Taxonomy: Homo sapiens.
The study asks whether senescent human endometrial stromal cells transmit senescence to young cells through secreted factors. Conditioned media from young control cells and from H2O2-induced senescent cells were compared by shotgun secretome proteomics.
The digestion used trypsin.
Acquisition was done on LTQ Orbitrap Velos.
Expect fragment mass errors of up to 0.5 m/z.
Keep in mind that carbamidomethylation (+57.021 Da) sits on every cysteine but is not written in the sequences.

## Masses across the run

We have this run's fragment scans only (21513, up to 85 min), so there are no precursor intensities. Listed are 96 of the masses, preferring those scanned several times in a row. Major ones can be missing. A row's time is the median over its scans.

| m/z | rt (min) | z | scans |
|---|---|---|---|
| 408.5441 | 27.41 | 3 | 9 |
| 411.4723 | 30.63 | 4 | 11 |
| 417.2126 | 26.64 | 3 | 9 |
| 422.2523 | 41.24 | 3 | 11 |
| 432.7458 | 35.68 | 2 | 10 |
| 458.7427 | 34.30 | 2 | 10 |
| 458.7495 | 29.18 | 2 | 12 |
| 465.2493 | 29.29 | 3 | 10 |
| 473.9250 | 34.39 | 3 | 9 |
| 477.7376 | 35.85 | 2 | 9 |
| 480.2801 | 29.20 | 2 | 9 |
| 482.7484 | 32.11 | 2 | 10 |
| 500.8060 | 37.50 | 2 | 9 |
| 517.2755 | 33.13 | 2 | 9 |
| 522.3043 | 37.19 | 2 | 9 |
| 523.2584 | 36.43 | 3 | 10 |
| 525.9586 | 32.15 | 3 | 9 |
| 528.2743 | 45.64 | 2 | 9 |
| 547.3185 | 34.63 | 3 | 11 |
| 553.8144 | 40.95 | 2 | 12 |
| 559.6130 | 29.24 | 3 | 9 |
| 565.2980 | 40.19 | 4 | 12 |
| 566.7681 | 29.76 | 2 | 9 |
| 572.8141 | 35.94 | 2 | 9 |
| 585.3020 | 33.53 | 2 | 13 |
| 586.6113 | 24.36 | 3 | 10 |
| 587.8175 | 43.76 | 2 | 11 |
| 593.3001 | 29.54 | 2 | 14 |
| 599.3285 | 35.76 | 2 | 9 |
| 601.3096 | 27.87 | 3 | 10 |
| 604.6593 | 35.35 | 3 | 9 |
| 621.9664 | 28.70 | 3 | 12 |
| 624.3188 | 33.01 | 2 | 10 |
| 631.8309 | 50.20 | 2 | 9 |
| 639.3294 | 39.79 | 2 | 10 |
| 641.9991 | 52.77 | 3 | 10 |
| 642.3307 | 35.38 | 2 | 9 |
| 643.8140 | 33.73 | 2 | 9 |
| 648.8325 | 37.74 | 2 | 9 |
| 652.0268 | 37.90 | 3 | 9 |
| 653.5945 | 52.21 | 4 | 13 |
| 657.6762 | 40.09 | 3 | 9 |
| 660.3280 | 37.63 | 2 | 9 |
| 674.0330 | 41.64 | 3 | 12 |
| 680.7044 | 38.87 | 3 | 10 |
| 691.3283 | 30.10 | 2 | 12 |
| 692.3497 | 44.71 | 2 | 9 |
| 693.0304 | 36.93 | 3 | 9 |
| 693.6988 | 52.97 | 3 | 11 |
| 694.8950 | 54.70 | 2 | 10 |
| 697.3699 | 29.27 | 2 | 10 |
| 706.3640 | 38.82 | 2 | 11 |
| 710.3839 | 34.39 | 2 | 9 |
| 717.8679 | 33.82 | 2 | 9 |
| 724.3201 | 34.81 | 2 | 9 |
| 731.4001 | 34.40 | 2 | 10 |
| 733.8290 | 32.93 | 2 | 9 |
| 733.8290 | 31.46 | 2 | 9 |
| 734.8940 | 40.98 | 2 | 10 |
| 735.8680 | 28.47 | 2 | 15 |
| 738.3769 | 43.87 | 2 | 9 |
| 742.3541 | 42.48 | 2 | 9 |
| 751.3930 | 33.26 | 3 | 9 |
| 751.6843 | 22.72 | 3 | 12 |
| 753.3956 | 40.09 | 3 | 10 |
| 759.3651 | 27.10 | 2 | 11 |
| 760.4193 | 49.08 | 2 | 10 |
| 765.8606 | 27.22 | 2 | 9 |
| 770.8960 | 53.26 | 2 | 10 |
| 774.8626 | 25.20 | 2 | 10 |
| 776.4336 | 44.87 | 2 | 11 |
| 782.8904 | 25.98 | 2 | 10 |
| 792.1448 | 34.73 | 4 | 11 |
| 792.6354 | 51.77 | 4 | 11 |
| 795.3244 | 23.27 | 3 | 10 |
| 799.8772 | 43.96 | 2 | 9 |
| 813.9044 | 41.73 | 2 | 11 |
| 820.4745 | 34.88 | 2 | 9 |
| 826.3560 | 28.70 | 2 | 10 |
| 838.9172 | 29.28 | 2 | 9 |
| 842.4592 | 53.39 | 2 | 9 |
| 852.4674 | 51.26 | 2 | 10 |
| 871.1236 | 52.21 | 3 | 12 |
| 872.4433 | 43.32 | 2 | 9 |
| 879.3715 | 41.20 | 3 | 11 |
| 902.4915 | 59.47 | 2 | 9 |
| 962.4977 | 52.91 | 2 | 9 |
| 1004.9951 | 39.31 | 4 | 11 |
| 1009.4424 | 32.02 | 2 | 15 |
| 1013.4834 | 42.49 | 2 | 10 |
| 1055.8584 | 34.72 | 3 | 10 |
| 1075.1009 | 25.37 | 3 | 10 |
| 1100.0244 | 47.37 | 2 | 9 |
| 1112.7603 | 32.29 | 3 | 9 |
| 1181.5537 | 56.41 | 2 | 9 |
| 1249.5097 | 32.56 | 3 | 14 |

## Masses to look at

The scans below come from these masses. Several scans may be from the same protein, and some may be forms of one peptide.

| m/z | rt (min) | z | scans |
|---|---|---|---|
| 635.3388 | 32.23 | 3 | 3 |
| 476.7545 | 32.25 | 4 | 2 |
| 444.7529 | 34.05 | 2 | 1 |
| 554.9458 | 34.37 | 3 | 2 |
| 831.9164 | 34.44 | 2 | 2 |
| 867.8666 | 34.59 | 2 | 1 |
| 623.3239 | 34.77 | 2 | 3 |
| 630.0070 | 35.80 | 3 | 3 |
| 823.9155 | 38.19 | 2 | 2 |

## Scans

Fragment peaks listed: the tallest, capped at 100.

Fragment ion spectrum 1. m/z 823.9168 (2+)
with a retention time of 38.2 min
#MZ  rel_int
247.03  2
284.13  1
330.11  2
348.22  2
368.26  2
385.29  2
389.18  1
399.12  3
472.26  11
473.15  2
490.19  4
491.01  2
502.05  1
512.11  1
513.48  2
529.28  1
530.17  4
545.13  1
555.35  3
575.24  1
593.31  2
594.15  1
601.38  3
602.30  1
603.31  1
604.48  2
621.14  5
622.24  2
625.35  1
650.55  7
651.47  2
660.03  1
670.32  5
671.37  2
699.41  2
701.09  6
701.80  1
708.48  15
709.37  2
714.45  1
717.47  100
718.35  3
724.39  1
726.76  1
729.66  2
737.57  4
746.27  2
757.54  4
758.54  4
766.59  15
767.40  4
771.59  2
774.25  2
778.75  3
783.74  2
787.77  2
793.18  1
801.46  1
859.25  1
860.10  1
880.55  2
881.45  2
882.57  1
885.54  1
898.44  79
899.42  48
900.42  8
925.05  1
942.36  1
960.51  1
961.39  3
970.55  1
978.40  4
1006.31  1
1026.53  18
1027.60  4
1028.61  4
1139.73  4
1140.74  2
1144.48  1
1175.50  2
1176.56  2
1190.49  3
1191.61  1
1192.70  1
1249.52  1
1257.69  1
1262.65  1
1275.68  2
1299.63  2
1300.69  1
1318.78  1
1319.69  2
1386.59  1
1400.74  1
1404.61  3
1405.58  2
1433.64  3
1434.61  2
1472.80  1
Assignment: DMTCLKPSIESPLR (99%)
Source protein: Matrix-remodeling-associated protein 5 (MXRA5, Q9NR99)
Peak assignments:
* 472.26 = y4
* 473.15 = y4 iso1
* 490.19 = b4-H2O
* 601.38 = y5
* 602.30 = y5 iso1
* 621.14 = b5
* 622.24 = b5 iso1
* 650.55 = y11 2+
* 766.59 = y13 2+
* 898.44 = y8
* 899.42 = y8 iso1
* 1026.53 = y9
* 1027.60 = y9 iso1
* 1139.73 = y10
* 1140.74 = y10 iso1
* 1175.50 = b10

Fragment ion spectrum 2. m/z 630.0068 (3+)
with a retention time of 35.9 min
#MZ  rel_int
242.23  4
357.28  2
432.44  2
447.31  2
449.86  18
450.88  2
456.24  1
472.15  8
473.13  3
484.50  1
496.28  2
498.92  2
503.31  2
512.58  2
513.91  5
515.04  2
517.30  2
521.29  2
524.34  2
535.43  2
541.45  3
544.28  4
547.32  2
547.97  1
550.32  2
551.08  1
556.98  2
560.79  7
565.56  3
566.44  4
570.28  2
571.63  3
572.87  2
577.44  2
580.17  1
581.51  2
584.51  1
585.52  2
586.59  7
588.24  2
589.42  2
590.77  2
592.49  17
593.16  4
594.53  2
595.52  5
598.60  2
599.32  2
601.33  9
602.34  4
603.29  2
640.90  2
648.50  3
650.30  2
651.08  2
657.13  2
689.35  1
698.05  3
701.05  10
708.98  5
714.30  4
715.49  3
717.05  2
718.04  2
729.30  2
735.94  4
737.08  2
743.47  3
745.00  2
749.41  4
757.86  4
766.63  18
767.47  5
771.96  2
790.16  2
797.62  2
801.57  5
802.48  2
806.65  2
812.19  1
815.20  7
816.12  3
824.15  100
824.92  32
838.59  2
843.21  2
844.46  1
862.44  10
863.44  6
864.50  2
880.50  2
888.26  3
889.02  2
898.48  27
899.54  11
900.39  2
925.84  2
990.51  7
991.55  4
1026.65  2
Compared with scan 1, the neutral mass is about 241.18 Da heavier. The peaks in common include scan 1's y4, y5, y8 and y13 2+. Shifted by that mass: that scan's b5 to 862.44 (b7 here).
Assignment: LKDMTCLKPSIESPLR (99%)
Source protein: Matrix-remodeling-associated protein 5 (MXRA5, Q9NR99)
Peak assignments:
* 242.23 = b2
* 357.28 = b3
* 449.86 = y8 2+
* 472.15 = y4
* 473.13 = y4 iso1
* 513.91 = y9 2+
* 592.49 = y15 3+
* 601.33 = y5
* 602.34 = y5 iso1
* 701.05 = y12 2+
* 708.98 = b12 2+
* 714.30 = y6
* 715.49 = y6 iso1
* 749.41 = b6
* 766.63 = y13 2+
* 824.15 = y14 2+
* 862.44 = b7
* 863.44 = b7 iso1
* 898.48 = y8
* 899.54 = y8 iso1
* 990.51 = b8
* 991.55 = b8 iso1

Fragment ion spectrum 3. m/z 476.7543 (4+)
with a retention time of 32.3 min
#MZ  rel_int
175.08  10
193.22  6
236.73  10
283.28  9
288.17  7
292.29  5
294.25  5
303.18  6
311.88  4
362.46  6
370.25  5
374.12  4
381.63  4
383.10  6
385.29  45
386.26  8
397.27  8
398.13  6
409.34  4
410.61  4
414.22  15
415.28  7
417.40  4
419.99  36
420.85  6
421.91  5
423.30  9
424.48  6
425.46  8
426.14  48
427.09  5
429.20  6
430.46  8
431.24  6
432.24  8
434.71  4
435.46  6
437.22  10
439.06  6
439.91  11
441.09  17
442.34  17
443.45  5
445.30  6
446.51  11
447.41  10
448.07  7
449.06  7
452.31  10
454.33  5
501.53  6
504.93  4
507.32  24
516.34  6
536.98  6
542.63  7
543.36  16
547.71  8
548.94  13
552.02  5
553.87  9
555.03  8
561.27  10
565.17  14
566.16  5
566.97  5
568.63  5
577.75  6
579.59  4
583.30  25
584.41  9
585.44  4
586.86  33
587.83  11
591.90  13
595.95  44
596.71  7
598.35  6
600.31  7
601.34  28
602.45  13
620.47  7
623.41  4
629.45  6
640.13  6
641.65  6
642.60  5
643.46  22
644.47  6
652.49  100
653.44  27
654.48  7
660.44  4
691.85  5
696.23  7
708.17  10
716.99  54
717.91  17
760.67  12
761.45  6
Assignment: LKDM[+15.9949]TCLKPSIESPLR (99%)
Source protein: Matrix-remodeling-associated protein 5 (MXRA5, Q9NR99)
Peak assignments:
* 175.08 = y1
* 236.73 = y4 2+
* 288.17 = y2
* 385.29 = y3
* 386.26 = y3 iso1
* 439.91 = b7 2+
* 543.36 = b9-H2O 2+
* 583.30 = y5-H2O
* 584.41 = y5-H2O iso1
* 586.86 = b10-H2O 2+
* 595.95 = b10 2+
* 601.34 = y5
* 602.45 = y5 iso1
* 643.46 = b11-H2O 2+
* 652.49 = b11 2+
* 716.99 = b12 2+
* 760.67 = b13 2+

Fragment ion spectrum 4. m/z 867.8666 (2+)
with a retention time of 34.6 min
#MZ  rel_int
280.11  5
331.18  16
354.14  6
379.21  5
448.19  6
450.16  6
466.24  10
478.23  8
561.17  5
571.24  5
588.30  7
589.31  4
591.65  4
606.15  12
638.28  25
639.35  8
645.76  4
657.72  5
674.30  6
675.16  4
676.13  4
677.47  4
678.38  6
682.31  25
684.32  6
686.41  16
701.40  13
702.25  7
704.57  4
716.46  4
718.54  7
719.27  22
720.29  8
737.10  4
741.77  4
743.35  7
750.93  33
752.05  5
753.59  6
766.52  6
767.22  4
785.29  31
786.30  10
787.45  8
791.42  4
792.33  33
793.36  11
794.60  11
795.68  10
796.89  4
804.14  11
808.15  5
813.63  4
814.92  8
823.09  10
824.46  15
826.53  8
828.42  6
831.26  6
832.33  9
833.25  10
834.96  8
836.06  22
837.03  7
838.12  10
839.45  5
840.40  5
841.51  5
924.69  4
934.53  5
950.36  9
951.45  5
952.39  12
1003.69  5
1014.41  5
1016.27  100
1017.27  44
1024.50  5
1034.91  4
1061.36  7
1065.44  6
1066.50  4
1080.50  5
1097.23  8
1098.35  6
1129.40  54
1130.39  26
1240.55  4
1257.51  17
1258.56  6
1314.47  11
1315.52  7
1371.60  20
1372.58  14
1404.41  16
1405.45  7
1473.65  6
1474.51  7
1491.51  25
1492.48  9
Assignment: AYEGGQLCAM[+15.9949]CFSPK (99%)
Source protein: Matrix-remodeling-associated protein 5 (MXRA5, Q9NR99)
Peak assignments:
* 331.18 = y3
* 450.16 = a5
* 588.30 = b6-H2O
* 606.15 = b6
* 638.28 = y5
* 639.35 = y5 iso1
* 657.72 = y11 2+
* 686.41 = y12 2+
* 719.27 = b7
* 720.29 = b7 iso1
* 750.93 = y13 2+
* 767.22 = y6-H2O
* 785.29 = y6
* 786.30 = y6 iso1
* 832.33 = y14 2+
* 950.36 = b9
* 951.45 = b9 iso1
* 1016.27 = y8
* 1017.27 = y8 iso1
* 1129.40 = y9
* 1130.39 = y9 iso1
* 1257.51 = y10
* 1258.56 = y10 iso1
* 1314.47 = y11
* 1315.52 = y11 iso1
* 1371.60 = y12
* 1372.58 = y12 iso1
* 1404.41 = b12
* 1405.45 = b12 iso1
* 1474.51 = b13-NH3
* 1491.51 = b13
* 1492.48 = b13 iso1

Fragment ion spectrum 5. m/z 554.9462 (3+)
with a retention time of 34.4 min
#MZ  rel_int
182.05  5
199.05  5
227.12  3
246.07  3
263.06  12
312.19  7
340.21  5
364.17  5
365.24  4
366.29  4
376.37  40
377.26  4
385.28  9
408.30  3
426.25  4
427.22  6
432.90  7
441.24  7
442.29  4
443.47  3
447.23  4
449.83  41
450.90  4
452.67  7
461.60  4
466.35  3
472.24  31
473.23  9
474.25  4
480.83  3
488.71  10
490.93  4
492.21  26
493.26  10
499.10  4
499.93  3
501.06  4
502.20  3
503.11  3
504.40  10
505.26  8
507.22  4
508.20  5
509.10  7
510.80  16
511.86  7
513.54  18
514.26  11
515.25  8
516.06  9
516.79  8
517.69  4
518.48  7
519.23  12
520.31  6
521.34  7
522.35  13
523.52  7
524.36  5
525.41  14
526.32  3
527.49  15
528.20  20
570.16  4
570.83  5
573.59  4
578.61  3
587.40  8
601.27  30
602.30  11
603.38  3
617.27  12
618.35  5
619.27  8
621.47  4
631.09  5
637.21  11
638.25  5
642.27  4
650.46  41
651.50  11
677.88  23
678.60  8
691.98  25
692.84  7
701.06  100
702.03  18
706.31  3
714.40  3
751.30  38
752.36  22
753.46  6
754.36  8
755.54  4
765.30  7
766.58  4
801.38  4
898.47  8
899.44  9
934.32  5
Compared with scan 1, this peptide measures about 16.00 Da heavier. Recurring here: scan 1's y4, y5, y8 and y11 2+. Moved by the same mass: scan 1's b5 to 637.21.
Assignment: DM[+15.9949]TCLKPSIESPLR (99%)
Source protein: Matrix-remodeling-associated protein 5 (MXRA5, Q9NR99)
Peak assignments:
* 263.06 = b2
* 364.17 = b3
* 385.28 = y3
* 449.83 = y8 2+
* 472.24 = y4
* 473.23 = y4 iso1
* 514.26 = y9 2+
* 587.40 = b10-H2O 2+
* 601.27 = y5
* 602.30 = y5 iso1
* 619.27 = b5-H2O
* 637.21 = b5
* 638.25 = b5 iso1
* 650.46 = y11 2+
* 691.98 = y12-H2O 2+
* 701.06 = y12 2+
* 714.40 = y6
* 765.30 = b6
* 801.38 = y7
* 898.47 = y8

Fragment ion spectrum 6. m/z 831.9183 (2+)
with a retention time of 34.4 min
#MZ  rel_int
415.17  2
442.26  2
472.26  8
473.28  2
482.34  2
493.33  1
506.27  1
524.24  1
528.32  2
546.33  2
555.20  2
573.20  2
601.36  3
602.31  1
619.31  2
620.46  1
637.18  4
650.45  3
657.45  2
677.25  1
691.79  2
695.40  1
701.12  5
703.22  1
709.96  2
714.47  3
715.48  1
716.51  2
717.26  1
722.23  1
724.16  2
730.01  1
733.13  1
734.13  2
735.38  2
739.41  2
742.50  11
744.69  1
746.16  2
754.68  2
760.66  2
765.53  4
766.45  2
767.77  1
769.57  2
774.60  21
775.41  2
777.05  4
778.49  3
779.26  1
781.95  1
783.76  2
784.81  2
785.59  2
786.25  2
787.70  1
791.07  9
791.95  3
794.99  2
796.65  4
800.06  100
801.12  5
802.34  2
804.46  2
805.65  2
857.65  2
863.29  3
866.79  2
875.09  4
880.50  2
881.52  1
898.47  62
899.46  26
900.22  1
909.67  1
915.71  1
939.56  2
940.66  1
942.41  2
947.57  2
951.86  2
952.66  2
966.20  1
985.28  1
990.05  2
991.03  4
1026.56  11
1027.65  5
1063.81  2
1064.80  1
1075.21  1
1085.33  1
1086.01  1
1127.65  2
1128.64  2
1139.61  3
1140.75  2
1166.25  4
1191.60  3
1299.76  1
Same neutral mass as scan 5, at another charge and at about the same time. Recurring here: that scan's b5, y4, y5, y6, y8 and y11 2+.
Assignment: DM[+15.9949]TCLKPSIESPLR (99%)
Source protein: Matrix-remodeling-associated protein 5 (MXRA5, Q9NR99)
Peak assignments:
* 472.26 = y4
* 473.28 = y4 iso1
* 601.36 = y5
* 602.31 = y5 iso1
* 637.18 = b5
* 650.45 = y11 2+
* 714.47 = y6
* 715.48 = y6 iso1
* 774.60 = y13 2+
* 898.47 = y8
* 899.46 = y8 iso1
* 1026.56 = y9
* 1027.65 = y9 iso1
* 1139.61 = y10
* 1140.75 = y10 iso1
* 1191.60 = b10

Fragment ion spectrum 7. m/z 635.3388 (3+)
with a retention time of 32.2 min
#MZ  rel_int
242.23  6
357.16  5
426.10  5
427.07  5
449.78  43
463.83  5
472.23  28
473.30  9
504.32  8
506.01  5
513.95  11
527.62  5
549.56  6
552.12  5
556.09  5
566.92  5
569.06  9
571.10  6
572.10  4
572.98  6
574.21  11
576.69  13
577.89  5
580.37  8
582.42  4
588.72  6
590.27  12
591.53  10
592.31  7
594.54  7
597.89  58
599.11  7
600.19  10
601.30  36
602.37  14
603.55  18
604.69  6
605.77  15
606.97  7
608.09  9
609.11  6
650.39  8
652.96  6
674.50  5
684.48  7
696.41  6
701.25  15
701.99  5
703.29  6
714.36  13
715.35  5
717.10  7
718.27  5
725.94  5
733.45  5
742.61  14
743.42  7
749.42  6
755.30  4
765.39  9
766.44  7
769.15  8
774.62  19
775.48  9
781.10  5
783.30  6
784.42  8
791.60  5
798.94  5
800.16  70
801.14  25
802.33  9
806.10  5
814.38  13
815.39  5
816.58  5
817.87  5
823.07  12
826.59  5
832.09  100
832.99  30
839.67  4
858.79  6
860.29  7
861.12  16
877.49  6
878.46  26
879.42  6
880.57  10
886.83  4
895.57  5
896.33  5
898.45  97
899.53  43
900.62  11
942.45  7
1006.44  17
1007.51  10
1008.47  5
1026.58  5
Against scan 2, this peptide measures about 16.00 Da heavier. Recurring here: scan 2's b3, y4, y5, y6, y8, y8 2+, y9 2+ and y12 2+. Moved by the same mass, divided by the ion's charge: scan 2's b7 to 878.46, b8 to 1006.44, y13 2+ to 774.62, y14 2+ to 832.09, y15 3+ to 597.89.
Assignment: LKDM[+15.9949]TCLKPSIESPLR (99%)
Source protein: Matrix-remodeling-associated protein 5 (MXRA5, Q9NR99)
Peak assignments:
* 242.23 = b2
* 357.16 = b3
* 449.78 = y8 2+
* 472.23 = y4
* 473.30 = y4 iso1
* 513.95 = y9 2+
* 597.89 = y15 3+
* 601.30 = y5
* 602.37 = y5 iso1
* 650.39 = y11 2+
* 696.41 = y6-H2O
* 701.25 = y12 2+
* 714.36 = y6
* 715.35 = y6 iso1
* 765.39 = b6 or y13-H2O 2+
* 774.62 = y13 2+
* 784.42 = y7-NH3
* 832.09 = y14 2+
* 878.46 = b7
* 879.42 = b7 iso1
* 898.45 = y8
* 899.53 = y8 iso1
* 1006.44 = b8
* 1007.51 = b8 iso1
* 1026.58 = y9

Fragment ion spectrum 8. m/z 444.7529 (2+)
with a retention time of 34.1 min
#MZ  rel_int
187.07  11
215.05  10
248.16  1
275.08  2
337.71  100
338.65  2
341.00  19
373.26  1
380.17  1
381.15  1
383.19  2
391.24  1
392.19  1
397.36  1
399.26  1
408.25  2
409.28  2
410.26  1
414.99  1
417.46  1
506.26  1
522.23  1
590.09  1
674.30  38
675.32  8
Assignment: TLPASMLR (90%)
Source protein: Matrix-remodeling-associated protein 5 (MXRA5, Q9NR99)
Peak assignments:
* 187.07 = a2
* 215.05 = b2
* 337.71 = y6 2+
* 674.30 = y6
* 675.32 = y6 iso1

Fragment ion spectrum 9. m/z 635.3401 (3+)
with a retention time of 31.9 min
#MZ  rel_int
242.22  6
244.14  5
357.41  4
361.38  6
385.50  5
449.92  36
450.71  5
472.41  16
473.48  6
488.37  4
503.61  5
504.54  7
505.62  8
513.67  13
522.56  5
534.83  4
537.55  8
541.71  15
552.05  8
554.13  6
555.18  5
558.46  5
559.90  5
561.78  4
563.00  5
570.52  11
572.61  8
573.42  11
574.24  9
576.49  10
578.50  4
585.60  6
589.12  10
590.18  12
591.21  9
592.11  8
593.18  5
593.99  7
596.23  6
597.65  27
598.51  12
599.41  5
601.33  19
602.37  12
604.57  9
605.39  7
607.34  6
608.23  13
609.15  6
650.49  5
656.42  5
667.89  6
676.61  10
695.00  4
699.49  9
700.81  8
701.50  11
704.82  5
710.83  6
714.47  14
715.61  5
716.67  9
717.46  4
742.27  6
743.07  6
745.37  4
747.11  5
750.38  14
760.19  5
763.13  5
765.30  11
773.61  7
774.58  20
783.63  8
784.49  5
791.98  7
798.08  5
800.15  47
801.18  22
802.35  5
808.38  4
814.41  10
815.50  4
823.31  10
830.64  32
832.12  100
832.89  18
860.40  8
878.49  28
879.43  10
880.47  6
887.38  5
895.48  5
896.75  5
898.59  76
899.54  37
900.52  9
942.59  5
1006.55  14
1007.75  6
The same precursor as scan 7 and at about the same time. Shared peaks include scan 7's y5, y6, y8, y8 2+, y11 2+, y12 2+, y13 2+ and y14 2+.
Assignment: LKDM[+15.9949]TCLKPSIESPLR (99%)
Source protein: Matrix-remodeling-associated protein 5 (MXRA5, Q9NR99)
Peak assignments:
* 242.22 = b2
* 449.92 = y8 2+
* 472.41 = y4
* 473.48 = y4 iso1
* 570.52 = y10 2+
* 601.33 = y5
* 650.49 = y11 2+
* 700.81 = y12 2+
* 714.47 = y6
* 715.61 = y6 iso1
* 765.30 = b6
* 774.58 = y13 2+
* 800.15 = b14-H2O 2+
* 832.12 = y14 2+
* 860.40 = b7-H2O
* 878.49 = b7
* 879.43 = b7 iso1
* 898.59 = y8
* 899.54 = y8 iso1
* 1006.55 = b8

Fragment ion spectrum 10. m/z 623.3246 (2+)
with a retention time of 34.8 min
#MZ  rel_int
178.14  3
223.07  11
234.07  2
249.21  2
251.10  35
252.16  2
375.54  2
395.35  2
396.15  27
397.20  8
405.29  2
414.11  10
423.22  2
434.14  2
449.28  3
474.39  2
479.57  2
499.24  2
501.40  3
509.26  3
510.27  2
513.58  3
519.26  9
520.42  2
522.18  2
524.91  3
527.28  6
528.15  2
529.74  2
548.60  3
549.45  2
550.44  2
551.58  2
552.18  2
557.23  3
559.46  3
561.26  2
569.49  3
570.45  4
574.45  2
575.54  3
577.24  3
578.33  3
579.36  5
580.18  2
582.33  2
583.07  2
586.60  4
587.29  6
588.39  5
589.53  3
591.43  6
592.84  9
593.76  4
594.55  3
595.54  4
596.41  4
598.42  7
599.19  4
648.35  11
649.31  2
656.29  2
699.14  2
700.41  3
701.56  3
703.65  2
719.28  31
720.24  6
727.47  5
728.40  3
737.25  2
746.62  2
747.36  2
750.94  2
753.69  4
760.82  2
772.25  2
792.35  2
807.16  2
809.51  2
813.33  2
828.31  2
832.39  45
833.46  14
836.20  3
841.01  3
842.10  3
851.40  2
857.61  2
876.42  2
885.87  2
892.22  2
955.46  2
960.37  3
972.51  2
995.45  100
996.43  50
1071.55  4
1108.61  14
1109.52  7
Assignment: HLYLAENMVR (99%)
Source protein: Matrix-remodeling-associated protein 5 (MXRA5, Q9NR99)
Peak assignments:
* 223.07 = a2
* 251.10 = b2
* 396.15 = b3-H2O
* 405.29 = y3
* 414.11 = b3
* 499.24 = a4
* 509.26 = b4-H2O
* 519.26 = y4
* 520.42 = y4 iso1
* 527.28 = b4
* 528.15 = b4 iso1
* 598.42 = b5
* 648.35 = y5
* 649.31 = y5 iso1
* 719.28 = y6
* 720.24 = y6 iso1
* 727.47 = b6
* 728.40 = b6 iso1
* 832.39 = y7
* 833.46 = y7 iso1
* 972.51 = b8
* 995.45 = y8
* 996.43 = y8 iso1
* 1071.55 = b9
* 1108.61 = y9
* 1109.52 = y9 iso1

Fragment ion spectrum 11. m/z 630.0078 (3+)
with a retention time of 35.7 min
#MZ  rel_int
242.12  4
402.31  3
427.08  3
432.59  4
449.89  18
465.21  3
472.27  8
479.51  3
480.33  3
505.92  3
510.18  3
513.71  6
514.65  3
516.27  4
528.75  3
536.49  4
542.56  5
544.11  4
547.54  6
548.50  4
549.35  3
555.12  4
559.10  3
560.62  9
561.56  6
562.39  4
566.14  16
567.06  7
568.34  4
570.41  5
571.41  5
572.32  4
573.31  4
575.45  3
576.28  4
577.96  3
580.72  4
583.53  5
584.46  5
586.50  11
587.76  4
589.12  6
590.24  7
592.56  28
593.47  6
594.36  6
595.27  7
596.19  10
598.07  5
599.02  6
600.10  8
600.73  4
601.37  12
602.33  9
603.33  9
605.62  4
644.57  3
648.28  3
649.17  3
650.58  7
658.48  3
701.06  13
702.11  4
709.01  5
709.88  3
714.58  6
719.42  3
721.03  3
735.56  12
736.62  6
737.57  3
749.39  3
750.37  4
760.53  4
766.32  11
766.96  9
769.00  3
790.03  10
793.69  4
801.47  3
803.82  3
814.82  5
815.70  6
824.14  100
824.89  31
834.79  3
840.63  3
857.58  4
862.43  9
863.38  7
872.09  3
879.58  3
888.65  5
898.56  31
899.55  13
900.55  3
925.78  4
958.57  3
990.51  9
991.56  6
Same precursor as scan 2 and at about the same time. Recurring here: scan 2's y4, y5, y8, y8 2+, y12 2+, y13 2+, y14 2+ and y15 3+.
Assignment: LKDMTCLKPSIESPLR (99%)
Source protein: Matrix-remodeling-associated protein 5 (MXRA5, Q9NR99)
Peak assignments:
* 242.12 = b2
* 449.89 = y8 2+
* 472.27 = y4
* 592.56 = y15 3+
* 601.37 = y5
* 701.06 = y12 2+
* 749.39 = b6
* 766.32 = y13 2+
* 801.47 = y7
* 824.14 = y14 2+
* 862.43 = b7
* 898.56 = y8
* 899.55 = y8 iso1
* 990.51 = b8
* 991.56 = b8 iso1

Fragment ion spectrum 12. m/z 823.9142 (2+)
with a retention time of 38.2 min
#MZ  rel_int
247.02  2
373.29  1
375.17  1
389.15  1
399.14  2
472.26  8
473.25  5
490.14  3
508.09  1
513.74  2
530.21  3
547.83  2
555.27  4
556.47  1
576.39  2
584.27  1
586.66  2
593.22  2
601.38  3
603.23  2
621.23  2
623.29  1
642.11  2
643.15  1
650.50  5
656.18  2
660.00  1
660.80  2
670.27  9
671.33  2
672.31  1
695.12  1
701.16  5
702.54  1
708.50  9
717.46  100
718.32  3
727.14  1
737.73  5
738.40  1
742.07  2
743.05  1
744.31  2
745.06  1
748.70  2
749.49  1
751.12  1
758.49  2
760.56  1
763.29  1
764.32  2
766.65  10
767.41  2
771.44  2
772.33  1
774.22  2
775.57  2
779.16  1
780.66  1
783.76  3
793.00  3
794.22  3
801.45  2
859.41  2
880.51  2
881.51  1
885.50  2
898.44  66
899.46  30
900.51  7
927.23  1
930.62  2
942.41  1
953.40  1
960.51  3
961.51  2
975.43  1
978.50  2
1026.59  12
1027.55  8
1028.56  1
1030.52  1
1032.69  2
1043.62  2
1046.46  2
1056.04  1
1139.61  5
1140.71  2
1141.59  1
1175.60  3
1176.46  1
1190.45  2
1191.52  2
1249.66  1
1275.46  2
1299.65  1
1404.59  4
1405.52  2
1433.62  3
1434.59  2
Same precursor as scan 1 and at about the same time. Recurring here: that scan's b10, y4, y5, y8, y9, y10, y11 2+ and y13 2+.
Assignment: DMTCLKPSIESPLR (99%)
Source protein: Matrix-remodeling-associated protein 5 (MXRA5, Q9NR99)
Peak assignments:
* 472.26 = y4
* 490.14 = b4-H2O
* 601.38 = y5
* 621.23 = b5
* 650.50 = y11 2+
* 701.16 = y12 2+
* 766.65 = y13 2+
* 898.44 = y8
* 899.46 = y8 iso1
* 1026.59 = y9
* 1027.55 = y9 iso1
* 1139.61 = y10
* 1140.71 = y10 iso1
* 1175.60 = b10
* 1176.46 = b10 iso1

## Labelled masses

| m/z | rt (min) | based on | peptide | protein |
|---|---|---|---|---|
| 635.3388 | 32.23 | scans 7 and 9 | LKDM[+15.9949]TCLKPSIESPLR | MXRA5 |
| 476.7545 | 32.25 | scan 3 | LKDM[+15.9949]TCLKPSIESPLR | MXRA5 |
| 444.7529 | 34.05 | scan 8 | TLPASMLR | MXRA5 |
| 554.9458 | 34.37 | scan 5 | DM[+15.9949]TCLKPSIESPLR | MXRA5 |
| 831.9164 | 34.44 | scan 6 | DM[+15.9949]TCLKPSIESPLR | MXRA5 |
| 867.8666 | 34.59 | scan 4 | AYEGGQLCAM[+15.9949]CFSPK | MXRA5 |
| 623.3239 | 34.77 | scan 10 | HLYLAENMVR | MXRA5 |
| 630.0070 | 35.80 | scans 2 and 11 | LKDMTCLKPSIESPLR | MXRA5 |
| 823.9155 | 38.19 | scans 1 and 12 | DMTCLKPSIESPLR | MXRA5 |

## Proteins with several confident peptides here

- Scans 1, 2, 3, 4, 5, 6, 7, 8, 9, 10, 11 and 12: 5 peptides of Matrix-remodeling-associated protein 5 (MXRA5, Q9NR99). These scans cover residues 187-204, 246-260 and 270-285 of its 2828 residues.